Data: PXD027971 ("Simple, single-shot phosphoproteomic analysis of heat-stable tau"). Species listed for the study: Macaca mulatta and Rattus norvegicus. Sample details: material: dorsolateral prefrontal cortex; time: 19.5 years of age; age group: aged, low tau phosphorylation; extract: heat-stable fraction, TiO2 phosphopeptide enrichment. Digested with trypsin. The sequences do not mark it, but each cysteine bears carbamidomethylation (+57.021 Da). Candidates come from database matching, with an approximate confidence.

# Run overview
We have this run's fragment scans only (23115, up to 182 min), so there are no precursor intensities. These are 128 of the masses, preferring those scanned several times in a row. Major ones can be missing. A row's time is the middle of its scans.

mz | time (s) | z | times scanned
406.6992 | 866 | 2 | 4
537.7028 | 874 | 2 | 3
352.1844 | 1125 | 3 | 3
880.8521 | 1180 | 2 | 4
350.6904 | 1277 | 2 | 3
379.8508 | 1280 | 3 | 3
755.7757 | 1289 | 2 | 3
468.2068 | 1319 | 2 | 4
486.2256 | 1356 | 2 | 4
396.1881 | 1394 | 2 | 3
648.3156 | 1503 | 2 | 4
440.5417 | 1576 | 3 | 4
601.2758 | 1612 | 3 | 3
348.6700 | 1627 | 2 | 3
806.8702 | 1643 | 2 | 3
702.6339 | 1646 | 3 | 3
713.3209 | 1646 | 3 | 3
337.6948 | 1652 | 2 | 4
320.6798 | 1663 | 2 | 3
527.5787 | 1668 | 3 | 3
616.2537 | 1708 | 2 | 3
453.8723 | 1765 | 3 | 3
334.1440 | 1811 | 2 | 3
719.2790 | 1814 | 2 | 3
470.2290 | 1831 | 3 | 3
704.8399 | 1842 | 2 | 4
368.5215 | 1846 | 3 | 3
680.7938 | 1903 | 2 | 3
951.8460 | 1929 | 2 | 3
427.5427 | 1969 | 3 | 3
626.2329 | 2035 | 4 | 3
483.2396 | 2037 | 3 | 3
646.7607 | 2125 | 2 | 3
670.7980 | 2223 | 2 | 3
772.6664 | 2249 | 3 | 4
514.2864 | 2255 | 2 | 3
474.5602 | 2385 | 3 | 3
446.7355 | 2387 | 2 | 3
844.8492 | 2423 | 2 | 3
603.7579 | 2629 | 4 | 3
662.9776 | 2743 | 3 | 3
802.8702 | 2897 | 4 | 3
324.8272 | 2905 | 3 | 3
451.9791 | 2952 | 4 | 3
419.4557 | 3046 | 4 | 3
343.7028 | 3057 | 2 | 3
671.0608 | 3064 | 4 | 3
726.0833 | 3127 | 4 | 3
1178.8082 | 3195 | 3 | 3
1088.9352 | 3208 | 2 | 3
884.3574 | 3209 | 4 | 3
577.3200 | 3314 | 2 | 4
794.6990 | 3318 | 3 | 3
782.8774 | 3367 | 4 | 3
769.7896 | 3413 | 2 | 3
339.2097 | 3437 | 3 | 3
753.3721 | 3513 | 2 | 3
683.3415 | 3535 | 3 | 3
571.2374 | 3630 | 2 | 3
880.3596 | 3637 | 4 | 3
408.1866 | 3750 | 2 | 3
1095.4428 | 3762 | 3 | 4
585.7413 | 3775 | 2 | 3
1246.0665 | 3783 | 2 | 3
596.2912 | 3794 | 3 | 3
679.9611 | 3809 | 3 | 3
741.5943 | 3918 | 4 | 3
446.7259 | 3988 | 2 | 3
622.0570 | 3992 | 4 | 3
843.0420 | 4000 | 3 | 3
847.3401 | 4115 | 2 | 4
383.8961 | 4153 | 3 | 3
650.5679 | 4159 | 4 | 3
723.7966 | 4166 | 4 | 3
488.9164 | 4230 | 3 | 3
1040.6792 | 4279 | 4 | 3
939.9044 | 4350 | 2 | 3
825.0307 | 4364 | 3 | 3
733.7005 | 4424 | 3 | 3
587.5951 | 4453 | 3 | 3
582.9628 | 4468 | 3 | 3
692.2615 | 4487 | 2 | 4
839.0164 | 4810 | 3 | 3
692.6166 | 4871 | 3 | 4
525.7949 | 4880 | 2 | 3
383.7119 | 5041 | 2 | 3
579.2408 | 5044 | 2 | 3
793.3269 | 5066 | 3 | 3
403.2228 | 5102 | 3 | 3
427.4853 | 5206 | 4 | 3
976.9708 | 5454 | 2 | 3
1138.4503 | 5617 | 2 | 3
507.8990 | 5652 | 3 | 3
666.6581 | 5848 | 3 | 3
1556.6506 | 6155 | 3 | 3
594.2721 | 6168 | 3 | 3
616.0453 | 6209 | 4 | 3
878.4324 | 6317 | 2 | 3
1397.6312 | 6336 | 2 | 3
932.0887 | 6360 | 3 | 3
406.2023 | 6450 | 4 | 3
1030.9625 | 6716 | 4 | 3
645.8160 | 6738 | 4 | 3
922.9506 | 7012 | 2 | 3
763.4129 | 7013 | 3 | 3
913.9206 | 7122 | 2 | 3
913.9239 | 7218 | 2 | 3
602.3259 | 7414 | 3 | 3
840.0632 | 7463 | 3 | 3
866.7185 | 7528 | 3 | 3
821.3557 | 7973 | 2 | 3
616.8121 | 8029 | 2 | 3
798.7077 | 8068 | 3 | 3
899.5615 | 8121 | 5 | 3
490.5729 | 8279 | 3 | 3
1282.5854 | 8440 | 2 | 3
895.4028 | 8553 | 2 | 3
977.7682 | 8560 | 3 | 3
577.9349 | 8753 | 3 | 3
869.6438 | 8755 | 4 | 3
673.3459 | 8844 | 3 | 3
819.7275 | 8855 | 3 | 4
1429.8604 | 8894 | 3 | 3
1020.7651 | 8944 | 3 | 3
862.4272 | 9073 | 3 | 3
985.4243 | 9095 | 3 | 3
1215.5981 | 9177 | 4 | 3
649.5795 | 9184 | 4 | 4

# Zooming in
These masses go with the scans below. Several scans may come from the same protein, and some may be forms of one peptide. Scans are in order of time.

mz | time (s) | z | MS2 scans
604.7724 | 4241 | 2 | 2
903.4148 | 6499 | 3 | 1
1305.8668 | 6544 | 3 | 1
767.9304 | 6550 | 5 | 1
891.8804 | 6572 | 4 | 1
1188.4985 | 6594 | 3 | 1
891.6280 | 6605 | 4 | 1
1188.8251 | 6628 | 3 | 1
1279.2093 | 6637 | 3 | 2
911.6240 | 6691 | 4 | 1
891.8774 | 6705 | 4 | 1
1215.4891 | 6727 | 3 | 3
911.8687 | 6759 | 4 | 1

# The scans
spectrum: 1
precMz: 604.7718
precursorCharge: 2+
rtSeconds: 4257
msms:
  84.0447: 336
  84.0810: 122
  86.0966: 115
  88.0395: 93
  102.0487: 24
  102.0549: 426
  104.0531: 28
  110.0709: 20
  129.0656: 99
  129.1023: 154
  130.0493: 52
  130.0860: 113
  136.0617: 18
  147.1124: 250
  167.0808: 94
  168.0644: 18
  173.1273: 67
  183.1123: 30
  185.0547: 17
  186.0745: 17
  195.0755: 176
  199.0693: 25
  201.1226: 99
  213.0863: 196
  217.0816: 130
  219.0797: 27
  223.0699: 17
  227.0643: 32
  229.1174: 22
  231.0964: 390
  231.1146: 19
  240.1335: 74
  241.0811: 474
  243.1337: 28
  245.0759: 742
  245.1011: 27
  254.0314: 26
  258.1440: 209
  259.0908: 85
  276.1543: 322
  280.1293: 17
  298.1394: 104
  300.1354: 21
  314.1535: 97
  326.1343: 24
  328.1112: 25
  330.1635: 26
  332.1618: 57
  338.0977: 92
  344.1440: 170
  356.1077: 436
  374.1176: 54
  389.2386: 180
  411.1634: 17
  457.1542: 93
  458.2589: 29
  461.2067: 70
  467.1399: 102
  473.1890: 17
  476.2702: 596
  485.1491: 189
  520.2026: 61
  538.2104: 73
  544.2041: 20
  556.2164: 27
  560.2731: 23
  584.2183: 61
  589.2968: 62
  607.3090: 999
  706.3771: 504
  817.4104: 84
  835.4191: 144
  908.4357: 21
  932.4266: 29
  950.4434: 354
Ions assigned: y(1) at 147.1124, y(2) at 276.1543, y(3) at 389.2386, y(4) at 476.2702, y(5) at 607.3090, y(6) at 706.3771, y(7) at 835.4191, y(8) at 950.4434, b(2) at 259.0908, b(3) at 374.1176, y(1)-H2O at 129.1023, y(1)-NH3 at 130.0860, y(2)-H2O at 258.1440, y(4)-H2O at 458.2589, y(5)-H2O at 589.2968, y(7)-H2O at 817.4104, y(8)-H2O at 932.4266, b(2)-H2O at 241.0811, b(3)-H2O at 356.1077, b(4)-H2O at 485.1491, b(5)-H2O at 584.2183, a(1) at 102.0549, a(2) at 231.0964, int(SL-CO) at 173.1273, int(SL-H2O) at 183.1123, int(SL) at 201.1226, int(ED-CO) at 217.0816, int(MS) at 219.0797, int(ED-H2O) at 227.0643, int(EV) at 229.1174, int(VM) at 231.1146, int(LE) at 243.1337, int(ED) at 245.0759, int(MSL-H2O) at 314.1535, int(DEV-H2O) at 326.1343, int(SLE) at 330.1635, int(MSL) at 332.1618, int(DEV) at 344.1440, int(MSLE) at 461.2067, int(EDEV) at 473.1890, imm E-H2O at 84.0447, imm K-NH3 at 84.0810, imm L/I at 86.0966, imm D at 88.0395, imm M at 104.0531
First choice: EEDEVMSLEK (prob. 99%)
Protein: Reticulon (RTN4, F6UZQ6)

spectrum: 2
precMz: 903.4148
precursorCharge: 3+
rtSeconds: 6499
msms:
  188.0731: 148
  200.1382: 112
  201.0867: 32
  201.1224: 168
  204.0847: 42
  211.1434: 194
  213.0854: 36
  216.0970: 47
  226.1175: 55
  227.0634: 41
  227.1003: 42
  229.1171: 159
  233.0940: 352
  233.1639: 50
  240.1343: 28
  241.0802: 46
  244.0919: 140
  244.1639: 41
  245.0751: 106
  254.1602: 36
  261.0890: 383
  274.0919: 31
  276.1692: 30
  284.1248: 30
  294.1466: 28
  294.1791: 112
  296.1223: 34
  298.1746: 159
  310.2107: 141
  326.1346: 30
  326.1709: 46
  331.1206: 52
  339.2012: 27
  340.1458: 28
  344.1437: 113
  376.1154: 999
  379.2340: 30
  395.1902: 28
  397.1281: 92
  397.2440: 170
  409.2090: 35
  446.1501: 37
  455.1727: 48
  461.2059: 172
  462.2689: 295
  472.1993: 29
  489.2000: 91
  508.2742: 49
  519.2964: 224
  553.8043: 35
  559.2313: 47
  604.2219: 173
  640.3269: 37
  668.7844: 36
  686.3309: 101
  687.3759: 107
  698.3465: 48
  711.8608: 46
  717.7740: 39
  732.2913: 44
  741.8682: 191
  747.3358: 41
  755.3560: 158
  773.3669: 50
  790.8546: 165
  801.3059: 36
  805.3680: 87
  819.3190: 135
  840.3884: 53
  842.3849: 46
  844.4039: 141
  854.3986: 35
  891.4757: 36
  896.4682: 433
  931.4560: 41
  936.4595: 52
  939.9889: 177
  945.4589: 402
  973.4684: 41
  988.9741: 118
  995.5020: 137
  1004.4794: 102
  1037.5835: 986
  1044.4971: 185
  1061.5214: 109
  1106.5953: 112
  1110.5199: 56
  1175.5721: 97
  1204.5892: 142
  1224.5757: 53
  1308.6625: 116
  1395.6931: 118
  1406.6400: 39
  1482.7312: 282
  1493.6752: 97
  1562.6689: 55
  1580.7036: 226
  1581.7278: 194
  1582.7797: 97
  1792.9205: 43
Ions assigned: y(2) at 294.1791, y(4) at 462.2689, y(6) at 687.3759, y(9) at 1037.5835, y(9) 2+ at 519.2964, y(10) at 1204.5892, y(12) at 1406.6400, y(13) at 1493.6752, y(13) 2+ at 747.3358, y(14) at 1580.7036, y(14) 2+ at 790.8546, y(15) 2+ at 840.3884, y(17) 2+ at 945.4589, y(18) 2+ at 988.9741, y(20) 2+ at 1110.5199, y(22) 2+ at 1224.5757, b(2) at 261.0890, b(3) at 376.1154, b(4) at 489.2000, b(5) at 604.2219, b(6) at 732.2913, b(7) at 819.3190, y(2)-H2O at 276.1692, y(10)-H3PO4 at 1106.5953, y(10)-H3PO4 2+ at 553.8043, y(12)-H3PO4 at 1308.6625, y(13)-H3PO4 at 1395.6931, y(13)-H3PO4 2+ at 698.3465, y(14)-H3PO4 at 1482.7312, y(14)-H3PO4 2+ at 741.8682, y(17)-H3PO4 2+ at 896.4682, y(17)-H2O 2+ at 936.4595, y(18)-H3PO4 2+ at 939.9889, y(19)-NH3 2+ at 1044.4971, y(20)-H3PO4 2+ at 1061.5214, y(22)-H3PO4 2+ at 1175.5721, b(7)-H2O at 801.3059, a(2) at 233.0940, a(4) at 461.2059, int(DL-CO) at 201.1224, int(PL) at 211.1434, int(QS) at 216.0970, int(PQ) at 226.1175, int(ED-H2O) at 227.0634, int(DL) at 229.1171, int(DQ) at 244.0919, int(ED) at 245.0751, int(PR) at 254.1602, int(SPL) at 298.1746, int(PLV) at 310.2107, int(DQS) at 331.1206, int(DLD) at 344.1437, int(SPLV) at 397.2440, int(DLDQ) at 472.1993
First choice: MEDLDQSPLVSSSDS(+79.97)PPRPQPAFK (prob. 99%)
Protein: Reticulon (RTN4, F6UZQ6)

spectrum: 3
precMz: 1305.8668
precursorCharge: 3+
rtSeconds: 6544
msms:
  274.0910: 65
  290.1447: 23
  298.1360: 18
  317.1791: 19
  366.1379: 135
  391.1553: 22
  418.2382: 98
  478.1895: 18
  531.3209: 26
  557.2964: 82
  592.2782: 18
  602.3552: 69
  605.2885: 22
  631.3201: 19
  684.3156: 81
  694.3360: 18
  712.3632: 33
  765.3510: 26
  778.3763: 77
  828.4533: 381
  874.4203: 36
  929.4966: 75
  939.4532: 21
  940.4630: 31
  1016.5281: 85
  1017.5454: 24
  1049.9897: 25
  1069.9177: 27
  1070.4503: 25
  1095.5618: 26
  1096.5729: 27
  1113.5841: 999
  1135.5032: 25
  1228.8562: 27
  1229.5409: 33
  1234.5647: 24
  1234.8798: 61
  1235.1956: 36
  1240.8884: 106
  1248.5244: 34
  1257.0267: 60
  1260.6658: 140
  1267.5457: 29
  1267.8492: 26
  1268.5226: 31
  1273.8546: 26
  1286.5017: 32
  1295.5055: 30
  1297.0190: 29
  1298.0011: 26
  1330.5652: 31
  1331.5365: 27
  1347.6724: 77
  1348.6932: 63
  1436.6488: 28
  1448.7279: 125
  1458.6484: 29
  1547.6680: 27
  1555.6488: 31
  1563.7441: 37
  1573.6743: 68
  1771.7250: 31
Ions assigned: y(2) at 290.1447, y(3) at 418.2382, y(4) at 531.3209, y(5) at 602.3552, y(7) at 828.4533, y(8) at 929.4966, y(9) at 1016.5281, y(10) at 1113.5841, y(10) 2+ at 557.2964, y(11) at 1260.6658, y(12) at 1347.6724, y(13) at 1448.7279, y(14) at 1563.7441, b(4) at 391.1553, b(5) at 478.1895, y(10)-H2O at 1095.5618, y(10)-NH3 at 1096.5729, b(14)-NH3 at 1555.6488, b(16)-NH3 at 1771.7250, b(19)-H3PO4 2+ at 1069.9177, int(PEA) at 298.1360
First choice: GFADSLEQTNHEKDSES(+79.97)S(+79.97)NDDTSFPSTPEAIKDR at M+1 (prob. 15%); GFADSLEQTNHEKDS(+79.97)ES(+79.97)SNDDTSFPSTPEAIKDR at M+1 (prob. 10%); GFADSLEQTNHEKDS(+79.97)ESS(+79.97)NDDTSFPSTPEAIKDR at M+1 (prob. 10%); GFADSLEQT(+79.97)N(+0.98)HEKDS(+79.97)ESSNDDTSFPSTPEAIKDR (prob. 10%)
Protein: Reticulon (RTN4, F6UZQ6), if the peptide is right

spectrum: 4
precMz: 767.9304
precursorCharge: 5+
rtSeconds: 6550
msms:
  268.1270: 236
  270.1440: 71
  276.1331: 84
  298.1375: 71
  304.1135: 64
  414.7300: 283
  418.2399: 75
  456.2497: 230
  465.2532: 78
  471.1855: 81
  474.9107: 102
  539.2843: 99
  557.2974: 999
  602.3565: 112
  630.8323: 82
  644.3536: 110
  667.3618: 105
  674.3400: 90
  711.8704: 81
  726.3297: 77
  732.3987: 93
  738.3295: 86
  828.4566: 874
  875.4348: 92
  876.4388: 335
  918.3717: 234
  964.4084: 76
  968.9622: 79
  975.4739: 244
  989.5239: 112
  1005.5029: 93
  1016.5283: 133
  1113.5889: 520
Ions assigned: y(3) at 418.2399, y(5) at 602.3565, y(7) at 828.4566, y(7) 2+ at 414.7300, y(8) 2+ at 465.2532, y(9) at 1016.5283, y(10) at 1113.5889, y(10) 2+ at 557.2974, y(11) 2+ at 630.8323, y(12) 2+ at 674.3400, b(3) at 276.1331, y(8)-H2O 2+ at 456.2497, int(PEA) at 298.1375, int(DTS) at 304.1135
First choice: GFADSLEQTNHEKDSES(+79.97)SNDDTSFPSTPEAIKDR at M+1 (prob. 15%); GFADSLEQTNHEKDSESS(+79.97)NDDTSFPSTPEAIKDR at M+1 (prob. 15%); GFADSLEQTNHEKDS(+79.97)ESSNDDTSFPSTPEAIKDR at M+1 (prob. 15%); GFADS(+79.97)LEQTNHEKDSESSNDDTSFPSTPEAIKDR at M+1 (prob. 15%)
Localization is not certain.
Protein: Reticulon (RTN4, F6UZQ6), if the peptide is right

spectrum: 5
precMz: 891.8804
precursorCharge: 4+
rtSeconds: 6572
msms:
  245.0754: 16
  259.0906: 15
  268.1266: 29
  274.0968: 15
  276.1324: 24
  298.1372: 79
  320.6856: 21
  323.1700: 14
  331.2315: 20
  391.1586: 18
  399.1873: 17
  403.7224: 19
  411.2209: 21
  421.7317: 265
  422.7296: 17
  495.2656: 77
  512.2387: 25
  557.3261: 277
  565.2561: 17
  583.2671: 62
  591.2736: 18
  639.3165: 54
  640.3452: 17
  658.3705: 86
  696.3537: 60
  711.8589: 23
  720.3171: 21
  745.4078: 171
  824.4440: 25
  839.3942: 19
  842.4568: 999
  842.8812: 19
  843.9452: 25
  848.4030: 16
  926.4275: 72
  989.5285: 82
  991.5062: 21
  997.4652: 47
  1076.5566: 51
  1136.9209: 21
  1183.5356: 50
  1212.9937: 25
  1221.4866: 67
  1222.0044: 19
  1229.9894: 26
Ions assigned: y(3) at 331.2315, y(5) at 557.3261, y(6) at 658.3705, y(7) at 745.4078, y(8) at 842.4568, y(8) 2+ at 421.7317, y(9) at 989.5285, y(9) 2+ at 495.2656, y(10) at 1076.5566, b(3) at 276.1324, b(4) at 391.1586, b(6) at 591.2736, b(7) at 720.3171, y(6)-H2O 2+ at 320.6856, y(8)-H2O at 824.4440, int(PEA) at 298.1372, int(TPEA) at 399.1873, int(PEAI) at 411.2209, int(PSTPEA) at 583.2671
First choice: GFADSLEQTNHEKDSES(+79.97)SNDDTSFPSTPEAIK at M+1 (prob. 20%); GFADSLEQTNHEKDS(+79.97)ESSNDDTSFPSTPEAIK at M+1 (prob. 20%); GFADSLEQTNHEKDSESS(+79.97)NDDTSFPSTPEAIK at M+1 (prob. 20%); GFADSLEQT(+79.97)NHEKDSESSNDDTSFPSTPEAIK at M+1 (prob. 10%)
Localization is not certain.
Protein: Reticulon (RTN4, F6UZQ6), if the peptide is right

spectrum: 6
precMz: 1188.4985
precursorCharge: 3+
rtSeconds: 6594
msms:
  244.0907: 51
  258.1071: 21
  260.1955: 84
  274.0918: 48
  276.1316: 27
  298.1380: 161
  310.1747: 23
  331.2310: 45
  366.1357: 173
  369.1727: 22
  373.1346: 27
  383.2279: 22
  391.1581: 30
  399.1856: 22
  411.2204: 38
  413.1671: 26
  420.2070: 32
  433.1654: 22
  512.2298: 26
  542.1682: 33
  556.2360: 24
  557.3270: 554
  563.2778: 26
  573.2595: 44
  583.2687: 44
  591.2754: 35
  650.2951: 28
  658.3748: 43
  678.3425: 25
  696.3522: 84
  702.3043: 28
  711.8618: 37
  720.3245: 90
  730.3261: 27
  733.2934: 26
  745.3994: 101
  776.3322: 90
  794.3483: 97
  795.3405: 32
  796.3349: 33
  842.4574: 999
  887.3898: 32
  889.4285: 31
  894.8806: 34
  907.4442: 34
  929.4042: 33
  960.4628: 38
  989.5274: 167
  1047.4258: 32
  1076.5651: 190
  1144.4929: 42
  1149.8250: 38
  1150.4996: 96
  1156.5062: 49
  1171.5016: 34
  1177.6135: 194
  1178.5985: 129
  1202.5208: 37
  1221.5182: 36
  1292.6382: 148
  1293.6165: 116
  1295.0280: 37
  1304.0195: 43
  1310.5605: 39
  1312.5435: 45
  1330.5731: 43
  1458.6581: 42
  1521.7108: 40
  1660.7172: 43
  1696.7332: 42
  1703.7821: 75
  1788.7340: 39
Ions assigned: y(2) at 260.1955, y(3) at 331.2310, y(5) at 557.3270, y(6) at 658.3748, y(7) at 745.3994, y(8) at 842.4574, y(9) at 989.5274, y(10) at 1076.5651, y(11) at 1177.6135, y(12) at 1292.6382, y(14) at 1521.7108, b(3) at 276.1316, b(4) at 391.1581, b(6) at 591.2754, b(7) at 720.3245, b(16) at 1788.7340, b(16) 2+ at 894.8806, b(6)-H2O at 573.2595, b(7)-H2O at 702.3043, b(12)-NH3 at 1312.5435, b(17)-H3PO4 2+ at 929.4042, a(6) at 563.2778, int(EQ) at 258.1071, int(PEA) at 298.1380, int(TPEA) at 399.1856, int(PEAI) at 411.2204, int(PSTPE) at 512.2298, int(PSTPEA) at 583.2687
First choice: GFADSLEQTNHEKDSES(+79.97)SNDDTSFPSTPEAIK (prob. 55%); GFADSLEQTNHEKDSESS(+79.97)NDDTSFPSTPEAIK (prob. 30%); GFADSLEQTNHEKDS(+79.97)ESSNDDTSFPSTPEAIK (prob. 5%)
Localization is not certain.
Protein: Reticulon (RTN4, F6UZQ6)

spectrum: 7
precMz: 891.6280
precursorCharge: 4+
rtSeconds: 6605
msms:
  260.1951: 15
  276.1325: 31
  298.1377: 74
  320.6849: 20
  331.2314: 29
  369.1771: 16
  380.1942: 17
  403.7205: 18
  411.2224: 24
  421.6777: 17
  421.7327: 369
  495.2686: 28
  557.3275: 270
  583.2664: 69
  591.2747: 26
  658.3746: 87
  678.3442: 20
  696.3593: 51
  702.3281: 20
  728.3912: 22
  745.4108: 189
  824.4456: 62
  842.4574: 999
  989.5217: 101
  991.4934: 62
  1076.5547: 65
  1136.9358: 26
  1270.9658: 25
Ions assigned: y(2) at 260.1951, y(3) at 331.2314, y(5) at 557.3275, y(6) at 658.3746, y(7) at 745.4108, y(8) at 842.4574, y(8) 2+ at 421.7327, y(9) at 989.5217, y(9) 2+ at 495.2686, y(10) at 1076.5547, b(3) at 276.1325, b(6) at 591.2747, y(6)-H2O 2+ at 320.6849, y(8)-H2O at 824.4456, int(PEA) at 298.1377, int(PEAI) at 411.2224, int(PSTPEA) at 583.2664
First choice: GFADSLEQTNHEKDSES(+79.97)SNDDTSFPSTPEAIK (prob. 25%); GFADSLEQTNHEKDS(+79.97)ESSNDDTSFPSTPEAIK (prob. 25%); GFADSLEQTNHEKDSESS(+79.97)NDDTSFPSTPEAIK (prob. 25%); GFADSLEQT(+79.97)NHEKDSESSNDDTSFPSTPEAIK (prob. 10%)
Localization is not certain.
Protein: Reticulon (RTN4, F6UZQ6), if the peptide is right

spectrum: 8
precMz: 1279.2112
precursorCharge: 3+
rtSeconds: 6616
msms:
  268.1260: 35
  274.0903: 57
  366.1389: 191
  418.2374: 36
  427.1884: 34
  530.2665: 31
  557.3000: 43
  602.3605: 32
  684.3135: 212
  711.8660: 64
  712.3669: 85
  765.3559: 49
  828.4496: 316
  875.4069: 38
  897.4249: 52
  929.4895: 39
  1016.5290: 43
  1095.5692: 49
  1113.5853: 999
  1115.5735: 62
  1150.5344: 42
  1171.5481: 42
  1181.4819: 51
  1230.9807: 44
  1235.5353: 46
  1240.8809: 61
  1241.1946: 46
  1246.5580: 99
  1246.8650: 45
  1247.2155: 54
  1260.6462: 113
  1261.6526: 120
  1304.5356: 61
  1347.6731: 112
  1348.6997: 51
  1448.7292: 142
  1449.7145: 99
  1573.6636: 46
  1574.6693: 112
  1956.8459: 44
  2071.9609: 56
Ions assigned: y(3) at 418.2374, y(5) at 602.3605, y(7) at 828.4496, y(8) at 929.4895, y(9) at 1016.5290, y(10) at 1113.5853, y(10) 2+ at 557.3000, y(11) at 1260.6462, y(12) at 1347.6731, y(13) at 1448.7292, y(10)-H2O at 1095.5692, y(28)-H3PO4 2+ at 1573.6636, y(11) iso1 at 1261.6526
First choice: GFADSLEQTNHEKDS(+79.97)ESSNDDTSFPSTPEAIKDR at M+1 (prob. 20%); GFADSLEQTNHEKDSESS(+79.97)NDDTSFPSTPEAIKDR at M+1 (prob. 20%); GFADSLEQTNHEKDSES(+79.97)SNDDTSFPSTPEAIKDR at M+1 (prob. 20%); GFADS(+79.97)LEQTNHEKDSESSNDDTSFPSTPEAIKDR at M+1 (prob. 10%)
Localization is not certain.
Protein: Reticulon (RTN4, F6UZQ6), if the peptide is right

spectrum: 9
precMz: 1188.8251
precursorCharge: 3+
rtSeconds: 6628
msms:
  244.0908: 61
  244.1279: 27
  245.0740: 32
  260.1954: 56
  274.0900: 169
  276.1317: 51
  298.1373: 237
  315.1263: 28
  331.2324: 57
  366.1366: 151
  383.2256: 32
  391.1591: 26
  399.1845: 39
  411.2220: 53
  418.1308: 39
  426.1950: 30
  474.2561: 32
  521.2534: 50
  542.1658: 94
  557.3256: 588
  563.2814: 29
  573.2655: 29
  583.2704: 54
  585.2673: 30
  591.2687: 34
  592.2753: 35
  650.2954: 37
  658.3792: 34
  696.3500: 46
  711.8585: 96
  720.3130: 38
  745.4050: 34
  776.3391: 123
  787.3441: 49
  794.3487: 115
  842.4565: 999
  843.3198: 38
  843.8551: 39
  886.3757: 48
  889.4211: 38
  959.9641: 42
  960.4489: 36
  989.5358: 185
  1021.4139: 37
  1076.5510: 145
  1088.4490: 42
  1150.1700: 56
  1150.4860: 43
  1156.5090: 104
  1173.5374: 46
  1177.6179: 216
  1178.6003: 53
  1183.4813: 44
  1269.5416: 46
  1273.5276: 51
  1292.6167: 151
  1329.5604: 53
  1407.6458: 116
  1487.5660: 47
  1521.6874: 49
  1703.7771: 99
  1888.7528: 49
Ions assigned: y(2) at 260.1954, y(3) at 331.2324, y(5) at 557.3256, y(6) at 658.3792, y(7) at 745.4050, y(8) at 842.4565, y(9) at 989.5358, y(10) at 1076.5510, y(11) at 1177.6179, y(12) at 1292.6167, y(13) at 1407.6458, y(14) at 1521.6874, b(3) at 276.1317, b(4) at 391.1591, b(6) at 591.2687, b(7) at 720.3130, b(14) 2+ at 787.3441, b(6)-H2O at 573.2655, b(11)-H2O at 1183.4813, b(16)-H3PO4 2+ at 886.3757, a(6) at 563.2814, int(KD) at 244.1279, int(PEA) at 298.1373, int(TPEA) at 399.1845, int(PEAI) at 411.2220, int(PSTPEA) at 583.2704
First choice: GFADSLEQTN(+0.98)HEKDS(+79.97)ESSNDDTSFPSTPEAIK (prob. 25%); GFADSLEQTNHEKDS(+79.97)ESSNDDTSFPSTPEAIK at M+1 (prob. 20%); GFADSLEQTNHEKDSES(+79.97)SNDDTSFPSTPEAIK at M+1 (prob. 15%); GFADSLEQTNHEKDSESS(+79.97)NDDTSFPSTPEAIK at M+1 (prob. 15%)
Protein: Reticulon (RTN4, F6UZQ6), if the peptide is right

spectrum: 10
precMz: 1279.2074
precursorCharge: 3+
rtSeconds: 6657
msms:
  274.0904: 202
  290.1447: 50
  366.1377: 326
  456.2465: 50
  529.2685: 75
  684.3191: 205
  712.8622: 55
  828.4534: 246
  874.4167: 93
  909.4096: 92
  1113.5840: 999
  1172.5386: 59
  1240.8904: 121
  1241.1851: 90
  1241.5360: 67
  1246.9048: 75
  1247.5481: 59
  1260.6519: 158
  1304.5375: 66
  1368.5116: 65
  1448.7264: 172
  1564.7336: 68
Ions assigned: y(2) at 290.1447, y(7) at 828.4534, y(10) at 1113.5840, y(11) at 1260.6519, y(13) at 1448.7264, y(8)-H2O 2+ at 456.2465
First choice: GFADS(+79.97)LEQTNHEKDSESSNDDTSFPSTPEAIKDR at M+1 (prob. 10%); GFADSLEQTNHEKDS(+79.97)ESSNDDTSFPSTPEAIKDR at M+1 (prob. 10%); GFADSLEQTNHEKDSES(+79.97)SNDDTSFPSTPEAIKDR at M+1 (prob. 10%); GFADSLEQTNHEKDSESS(+79.97)NDDTSFPSTPEAIKDR at M+1 (prob. 10%)
Localization is not certain.
Protein: Reticulon (RTN4, F6UZQ6), if the peptide is right

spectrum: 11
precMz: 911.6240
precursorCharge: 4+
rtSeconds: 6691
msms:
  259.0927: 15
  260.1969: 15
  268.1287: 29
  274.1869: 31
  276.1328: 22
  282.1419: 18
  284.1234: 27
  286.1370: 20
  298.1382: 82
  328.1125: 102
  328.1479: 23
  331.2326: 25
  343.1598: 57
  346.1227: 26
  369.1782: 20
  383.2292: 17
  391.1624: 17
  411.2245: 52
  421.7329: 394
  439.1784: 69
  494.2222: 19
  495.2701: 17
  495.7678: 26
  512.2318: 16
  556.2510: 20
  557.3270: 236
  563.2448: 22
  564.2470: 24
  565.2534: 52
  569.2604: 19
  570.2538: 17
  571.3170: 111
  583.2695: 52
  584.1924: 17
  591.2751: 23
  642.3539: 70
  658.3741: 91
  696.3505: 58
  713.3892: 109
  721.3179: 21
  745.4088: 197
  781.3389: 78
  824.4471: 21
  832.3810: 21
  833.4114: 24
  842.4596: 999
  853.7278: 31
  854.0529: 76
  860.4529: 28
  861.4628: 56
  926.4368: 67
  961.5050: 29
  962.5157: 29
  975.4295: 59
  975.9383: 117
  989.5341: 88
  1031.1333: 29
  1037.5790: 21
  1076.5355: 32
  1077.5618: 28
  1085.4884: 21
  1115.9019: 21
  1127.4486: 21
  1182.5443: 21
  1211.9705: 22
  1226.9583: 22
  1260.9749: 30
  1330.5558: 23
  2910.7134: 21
Ions assigned: y(2) at 260.1969, y(3) at 331.2326, y(5) at 557.3270, y(6) at 658.3741, y(7) at 745.4088, y(8) at 842.4596, y(8) 2+ at 421.7329, y(9) at 989.5341, y(9) 2+ at 495.2701, b(3) at 276.1328, b(4) at 391.1624, b(6) at 591.2751, y(8)-H2O at 824.4471, int(PST-H2O) at 268.1287, int(PST) at 286.1370, int(PEA) at 298.1382, int(TPE) at 328.1479, int(PEAI) at 411.2245, int(PSTPE) at 512.2318, int(PSTPEA) at 583.2695
First choice: GFADSLEQTNHEKDS(+79.97)ESS(+79.97)NDDTSFPSTPEAIK (prob. 10%); GFADSLEQTNHEKDSES(+79.97)S(+79.97)NDDTSFPSTPEAIK (prob. 10%); GFADSLEQTNHEKDS(+79.97)ES(+79.97)SNDDTSFPSTPEAIK (prob. 10%); GFADSLEQTNHEKDS(+79.97)ESSNDDT(+79.97)SFPSTPEAIK (prob. 5%)
Localization is not certain.
Protein: Reticulon (RTN4, F6UZQ6), if the peptide is right

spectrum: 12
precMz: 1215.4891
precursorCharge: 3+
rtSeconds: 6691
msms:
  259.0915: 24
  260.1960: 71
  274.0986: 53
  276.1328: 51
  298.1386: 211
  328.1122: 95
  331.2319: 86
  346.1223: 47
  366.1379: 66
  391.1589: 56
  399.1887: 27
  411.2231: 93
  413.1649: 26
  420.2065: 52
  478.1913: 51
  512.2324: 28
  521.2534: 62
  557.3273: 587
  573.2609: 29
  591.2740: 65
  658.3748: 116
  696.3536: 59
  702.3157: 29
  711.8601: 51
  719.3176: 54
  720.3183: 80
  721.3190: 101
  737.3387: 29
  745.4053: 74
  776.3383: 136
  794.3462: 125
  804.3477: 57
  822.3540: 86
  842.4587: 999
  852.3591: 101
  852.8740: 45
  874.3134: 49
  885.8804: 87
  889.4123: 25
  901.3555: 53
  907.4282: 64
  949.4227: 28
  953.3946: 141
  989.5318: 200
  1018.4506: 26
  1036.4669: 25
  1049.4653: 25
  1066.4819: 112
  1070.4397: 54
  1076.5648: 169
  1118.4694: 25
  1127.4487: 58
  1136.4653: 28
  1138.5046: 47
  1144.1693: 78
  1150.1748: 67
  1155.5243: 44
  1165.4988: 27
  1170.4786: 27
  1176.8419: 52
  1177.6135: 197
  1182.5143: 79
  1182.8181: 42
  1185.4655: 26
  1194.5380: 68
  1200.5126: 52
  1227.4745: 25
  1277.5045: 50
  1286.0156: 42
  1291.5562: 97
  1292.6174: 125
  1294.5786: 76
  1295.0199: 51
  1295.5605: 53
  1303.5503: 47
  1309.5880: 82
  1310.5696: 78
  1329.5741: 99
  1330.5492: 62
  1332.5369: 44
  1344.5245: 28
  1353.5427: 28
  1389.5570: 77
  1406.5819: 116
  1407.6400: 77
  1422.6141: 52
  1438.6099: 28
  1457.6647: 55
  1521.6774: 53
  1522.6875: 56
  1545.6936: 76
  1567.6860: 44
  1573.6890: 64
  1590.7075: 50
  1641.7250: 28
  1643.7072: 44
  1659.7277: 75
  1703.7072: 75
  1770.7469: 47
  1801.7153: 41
Ions assigned: y(2) at 260.1960, y(3) at 331.2319, y(5) at 557.3273, y(6) at 658.3748, y(7) at 745.4053, y(8) at 842.4587, y(9) at 989.5318, y(10) at 1076.5648, y(11) at 1177.6135, y(12) at 1292.6174, y(13) at 1407.6400, b(3) at 276.1328, b(4) at 391.1589, b(5) at 478.1913, b(6) at 591.2740, b(7) at 720.3183, b(9) at 949.4227, b(11) at 1200.5126, b(12) at 1329.5741, b(13) at 1457.6647, y(15)-H3PO4 at 1590.7075, y(24)-H2O 2+ at 1389.5570, b(6)-H2O at 573.2609, b(7)-H2O at 702.3157, b(15)-H3PO4 at 1641.7250, b(16)-H3PO4 at 1770.7469, b(16)-H3PO4 2+ at 885.8804, int(PEA) at 298.1386, int(TPEA) at 399.1887, int(PEAI) at 411.2231, int(PSTPE) at 512.2324, b(7) iso1 at 721.3190
First choice: GFADSLEQTNHEKDS(+79.97)ESS(+79.97)NDDTSFPSTPEAIK at M+1 (prob. 40%); GFADSLEQTNHEKDS(+79.97)ES(+79.97)SNDDTSFPSTPEAIK at M+1 (prob. 40%); GFADSLEQTNHEKDSES(+79.97)S(+79.97)NDDTSFPSTPEAIK at M+1 (prob. 10%); GFADSLEQTNHEKDSES(+79.97)S(+79.97)N(+0.98)DDTSFPSTPEAIK (prob. 10%)
Protein: Reticulon (RTN4, F6UZQ6)

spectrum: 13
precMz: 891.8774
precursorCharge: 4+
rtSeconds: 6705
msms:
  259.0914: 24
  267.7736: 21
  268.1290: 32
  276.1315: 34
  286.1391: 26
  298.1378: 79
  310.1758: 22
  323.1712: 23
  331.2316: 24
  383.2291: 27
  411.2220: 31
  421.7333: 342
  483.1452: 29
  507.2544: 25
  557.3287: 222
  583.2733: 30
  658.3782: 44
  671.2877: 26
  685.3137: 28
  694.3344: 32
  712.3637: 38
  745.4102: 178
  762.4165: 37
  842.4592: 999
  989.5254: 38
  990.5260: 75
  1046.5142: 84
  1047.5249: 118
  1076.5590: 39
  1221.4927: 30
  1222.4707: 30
Ions assigned: y(3) at 331.2316, y(5) at 557.3287, y(6) at 658.3782, y(7) at 745.4102, y(8) at 842.4592, y(8) 2+ at 421.7333, y(9) at 989.5254, y(10) at 1076.5590, b(3) at 276.1315, int(PST-H2O) at 268.1290, int(PST) at 286.1391, int(PEA) at 298.1378, int(PEAI) at 411.2220, int(PSTPEA) at 583.2733, y(9) iso1 at 990.5260
First choice: GFADS(+79.97)LEQTNHEKDSESSNDDTSFPSTPEAIK at M+1 (prob. 15%); GFADSLEQTNHEKDSES(+79.97)SNDDTSFPSTPEAIK at M+1 (prob. 15%); GFADSLEQTNHEKDS(+79.97)ESSNDDTSFPSTPEAIK at M+1 (prob. 15%); GFADSLEQTNHEKDSESS(+79.97)NDDTSFPSTPEAIK at M+1 (prob. 15%)
Localization is not certain.
Protein: Reticulon (RTN4, F6UZQ6), if the peptide is right

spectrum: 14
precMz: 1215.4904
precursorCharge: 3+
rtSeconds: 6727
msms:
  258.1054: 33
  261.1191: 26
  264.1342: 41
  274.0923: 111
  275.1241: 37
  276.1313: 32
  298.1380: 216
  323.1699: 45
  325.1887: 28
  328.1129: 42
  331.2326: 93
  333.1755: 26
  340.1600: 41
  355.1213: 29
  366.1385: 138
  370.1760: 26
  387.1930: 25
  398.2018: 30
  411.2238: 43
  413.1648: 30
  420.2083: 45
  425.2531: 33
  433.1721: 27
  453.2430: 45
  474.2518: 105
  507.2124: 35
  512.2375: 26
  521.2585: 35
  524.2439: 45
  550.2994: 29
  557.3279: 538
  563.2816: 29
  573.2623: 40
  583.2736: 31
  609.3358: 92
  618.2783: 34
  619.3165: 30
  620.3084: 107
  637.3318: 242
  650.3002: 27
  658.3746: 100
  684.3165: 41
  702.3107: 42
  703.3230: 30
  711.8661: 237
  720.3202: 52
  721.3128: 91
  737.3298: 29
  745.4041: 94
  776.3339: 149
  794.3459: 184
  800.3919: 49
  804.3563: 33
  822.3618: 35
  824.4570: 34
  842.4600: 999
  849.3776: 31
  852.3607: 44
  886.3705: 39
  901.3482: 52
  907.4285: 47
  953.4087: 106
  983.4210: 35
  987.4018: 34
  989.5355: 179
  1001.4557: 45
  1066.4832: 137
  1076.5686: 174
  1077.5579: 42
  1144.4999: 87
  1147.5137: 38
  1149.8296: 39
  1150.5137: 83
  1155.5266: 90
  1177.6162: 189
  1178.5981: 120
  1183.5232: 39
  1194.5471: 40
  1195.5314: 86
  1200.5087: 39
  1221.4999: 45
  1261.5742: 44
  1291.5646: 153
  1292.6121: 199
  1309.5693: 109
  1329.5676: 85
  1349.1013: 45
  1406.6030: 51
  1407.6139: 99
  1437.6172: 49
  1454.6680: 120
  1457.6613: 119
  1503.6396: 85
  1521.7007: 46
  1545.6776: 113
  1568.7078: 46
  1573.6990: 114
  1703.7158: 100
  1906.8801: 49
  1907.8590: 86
Ions assigned: y(3) at 331.2326, y(5) at 557.3279, y(6) at 658.3746, y(7) at 745.4041, y(8) at 842.4600, y(9) at 989.5355, y(10) at 1076.5686, y(11) at 1177.6162, y(12) at 1292.6121, y(14) at 1521.7007, b(3) at 276.1313, b(7) at 720.3202, b(11) at 1200.5087, b(12) at 1329.5676, b(13) at 1457.6613, y(8)-H2O at 824.4570, y(18)-H3PO4 2+ at 987.4018, b(6)-H2O at 573.2623, b(7)-H2O at 702.3107, b(11)-NH3 at 1183.5232, int(PEA) at 298.1380, int(PEAI) at 411.2238, int(PSTPE) at 512.2375, int(PSTPEA) at 583.2736
First choice: GFADSLEQTNHEKDS(+79.97)ESS(+79.97)NDDTSFPSTPEAIK at M+1 (prob. 35%); GFADSLEQTNHEKDSES(+79.97)S(+79.97)NDDTSFPSTPEAIK at M+1 (prob. 30%); GFADSLEQTNHEKDS(+79.97)ES(+79.97)SNDDTSFPSTPEAIK at M+1 (prob. 30%)
Localization is not certain.
Protein: Reticulon (RTN4, F6UZQ6)

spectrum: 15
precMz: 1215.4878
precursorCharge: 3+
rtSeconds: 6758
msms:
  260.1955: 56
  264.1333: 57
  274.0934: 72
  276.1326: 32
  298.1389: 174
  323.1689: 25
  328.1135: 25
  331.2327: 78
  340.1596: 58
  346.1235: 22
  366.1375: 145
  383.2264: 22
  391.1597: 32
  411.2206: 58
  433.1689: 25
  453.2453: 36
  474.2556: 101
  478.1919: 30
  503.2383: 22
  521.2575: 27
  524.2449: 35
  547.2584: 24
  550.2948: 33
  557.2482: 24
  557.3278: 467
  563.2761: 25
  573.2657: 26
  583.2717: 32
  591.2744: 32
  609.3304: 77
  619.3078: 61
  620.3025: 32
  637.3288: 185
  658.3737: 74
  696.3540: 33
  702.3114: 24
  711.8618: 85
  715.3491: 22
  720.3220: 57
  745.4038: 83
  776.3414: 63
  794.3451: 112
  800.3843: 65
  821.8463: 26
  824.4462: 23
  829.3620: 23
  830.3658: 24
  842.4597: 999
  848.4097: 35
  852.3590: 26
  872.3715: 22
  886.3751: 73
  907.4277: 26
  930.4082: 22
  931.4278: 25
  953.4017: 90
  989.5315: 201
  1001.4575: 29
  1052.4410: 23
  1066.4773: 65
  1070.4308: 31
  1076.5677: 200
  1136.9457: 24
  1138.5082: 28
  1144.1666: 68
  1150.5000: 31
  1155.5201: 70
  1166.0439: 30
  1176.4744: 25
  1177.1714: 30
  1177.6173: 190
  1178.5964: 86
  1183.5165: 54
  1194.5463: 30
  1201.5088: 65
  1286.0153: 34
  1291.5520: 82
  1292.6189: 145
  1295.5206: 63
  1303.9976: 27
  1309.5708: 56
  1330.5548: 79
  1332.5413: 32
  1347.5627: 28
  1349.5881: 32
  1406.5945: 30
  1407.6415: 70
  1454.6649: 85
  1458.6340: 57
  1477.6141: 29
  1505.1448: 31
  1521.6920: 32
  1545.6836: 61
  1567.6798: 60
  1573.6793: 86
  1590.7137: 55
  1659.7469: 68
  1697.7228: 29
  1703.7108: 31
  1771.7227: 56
Ions assigned: y(2) at 260.1955, y(3) at 331.2327, y(5) at 557.3278, y(6) at 658.3737, y(7) at 745.4038, y(8) at 842.4597, y(9) at 989.5315, y(10) at 1076.5677, y(11) at 1177.6173, y(12) at 1292.6189, y(13) at 1407.6415, y(14) at 1521.6920, b(3) at 276.1326, b(4) at 391.1597, b(5) at 478.1919, b(6) at 591.2744, b(7) at 720.3220, b(11) at 1201.5088, b(12) at 1330.5548, b(13) at 1458.6340, b(14) at 1573.6793, y(8)-H2O at 824.4462, y(15)-H3PO4 at 1590.7137, b(6)-H2O at 573.2657, b(7)-H2O at 702.3114, b(8)-H2O at 830.3658, b(9)-H2O at 931.4278, b(11)-H2O at 1183.5165, b(15)-H2O 2+ at 821.8463, b(16)-H2O at 1771.7227, b(16)-H2O 2+ at 886.3751, a(6) at 563.2761, a(14) at 1545.6836, int(PEA) at 298.1389, int(PEAI) at 411.2206, int(PSTPEA) at 583.2717
First choice: GFADSLEQTN(+0.98)HEKDSES(+79.97)S(+79.97)NDDTSFPSTPEAIK (prob. 85%)
Protein: Reticulon (RTN4, F6UZQ6)

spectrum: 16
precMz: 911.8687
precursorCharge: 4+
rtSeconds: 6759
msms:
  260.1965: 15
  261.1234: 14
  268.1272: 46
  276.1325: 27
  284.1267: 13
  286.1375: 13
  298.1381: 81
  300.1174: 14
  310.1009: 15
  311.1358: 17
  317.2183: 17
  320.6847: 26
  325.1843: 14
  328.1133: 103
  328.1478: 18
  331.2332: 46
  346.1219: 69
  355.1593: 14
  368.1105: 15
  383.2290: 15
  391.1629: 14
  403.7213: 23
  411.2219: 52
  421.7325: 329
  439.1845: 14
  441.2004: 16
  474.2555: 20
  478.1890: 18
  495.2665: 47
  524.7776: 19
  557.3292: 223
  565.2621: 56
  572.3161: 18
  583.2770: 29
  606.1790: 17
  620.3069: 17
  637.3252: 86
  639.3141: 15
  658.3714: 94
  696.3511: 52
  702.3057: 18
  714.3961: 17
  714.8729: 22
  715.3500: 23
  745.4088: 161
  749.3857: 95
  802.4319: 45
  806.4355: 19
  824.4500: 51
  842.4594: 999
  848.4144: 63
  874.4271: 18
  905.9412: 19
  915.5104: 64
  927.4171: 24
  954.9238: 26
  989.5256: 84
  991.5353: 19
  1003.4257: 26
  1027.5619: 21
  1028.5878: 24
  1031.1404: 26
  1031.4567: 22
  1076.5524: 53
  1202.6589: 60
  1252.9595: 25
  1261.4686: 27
Ions assigned: y(2) at 260.1965, y(3) at 331.2332, y(5) at 557.3292, y(6) at 658.3714, y(7) at 745.4088, y(8) at 842.4594, y(8) 2+ at 421.7325, y(9) at 989.5256, y(9) 2+ at 495.2665, y(10) at 1076.5524, b(3) at 276.1325, b(4) at 391.1629, b(5) at 478.1890, y(6)-H2O 2+ at 320.6847, y(8)-H2O at 824.4500, b(7)-H2O at 702.3057, int(PST-H2O) at 268.1272, int(PST) at 286.1375, int(PEA) at 298.1381, int(TPE) at 328.1478, int(PEAI) at 411.2219
First choice: GFADSLEQTNHEKDS(+79.97)ESS(+79.97)NDDTSFPSTPEAIK at M+1 (prob. 10%); GFADSLEQTNHEKDSES(+79.97)S(+79.97)NDDTSFPSTPEAIK at M+1 (prob. 10%); GFADSLEQTNHEKDS(+79.97)ES(+79.97)SNDDTSFPSTPEAIK at M+1 (prob. 10%); GFADSLEQT(+79.97)NHEKDS(+79.97)ESSNDDTSFPSTPEAIK at M+1 (prob. 5%)
Localization is not certain.
Protein: Reticulon (RTN4, F6UZQ6), if the peptide is right

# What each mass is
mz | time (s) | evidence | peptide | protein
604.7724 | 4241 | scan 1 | EEDEVMSLEK | RTN4
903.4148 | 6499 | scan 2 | MEDLDQSPLVSSSDS(+79.97)PPRPQPAFK | RTN4
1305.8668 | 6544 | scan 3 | GFADSLEQTNHEKDSES(+79.97)S(+79.97)NDDTSFPSTPEAIKDR at M+1 (only a guess) | RTN4, if the peptide is right
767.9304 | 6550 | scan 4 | GFADSLEQTNHEKDSES(+79.97)SNDDTSFPSTPEAIKDR at M+1 (only a guess) | RTN4, if the peptide is right
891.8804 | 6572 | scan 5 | GFADSLEQTNHEKDSES(+79.97)SNDDTSFPSTPEAIK at M+1 (only a guess) | RTN4, if the peptide is right
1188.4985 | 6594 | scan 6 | GFADSLEQTNHEKDSES(+79.97)SNDDTSFPSTPEAIK (site uncertain) | RTN4
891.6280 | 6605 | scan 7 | GFADSLEQTNHEKDSES(+79.97)SNDDTSFPSTPEAIK (only a guess) | RTN4, if the peptide is right
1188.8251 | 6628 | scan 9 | GFADSLEQTN(+0.98)HEKDS(+79.97)ESSNDDTSFPSTPEAIK (only a guess) | RTN4, if the peptide is right
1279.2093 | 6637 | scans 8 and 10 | GFADSLEQTNHEKDS(+79.97)ESSNDDTSFPSTPEAIKDR at M+1 (only a guess) | RTN4, if the peptide is right
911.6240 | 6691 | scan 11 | GFADSLEQTNHEKDS(+79.97)ESS(+79.97)NDDTSFPSTPEAIK (only a guess) | RTN4, if the peptide is right
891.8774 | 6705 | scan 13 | GFADS(+79.97)LEQTNHEKDSESSNDDTSFPSTPEAIK at M+1 (only a guess) | RTN4, if the peptide is right
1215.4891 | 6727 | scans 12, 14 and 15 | GFADSLEQTN(+0.98)HEKDSES(+79.97)S(+79.97)NDDTSFPSTPEAIK | RTN4
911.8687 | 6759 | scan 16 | GFADSLEQTNHEKDS(+79.97)ESS(+79.97)NDDTSFPSTPEAIK at M+1 (only a guess) | RTN4, if the peptide is right

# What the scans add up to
- Scans 1, 2, 6, 12, 14 and 15: 3 peptides of Reticulon (RTN4, F6UZQ6). These scans cover residues 1-24, 356-365 and 425-456 of its 1193 residues. Scans 3, 4, 5, 7, 8, 9, 10, 11, 13 and 16 may belong here too.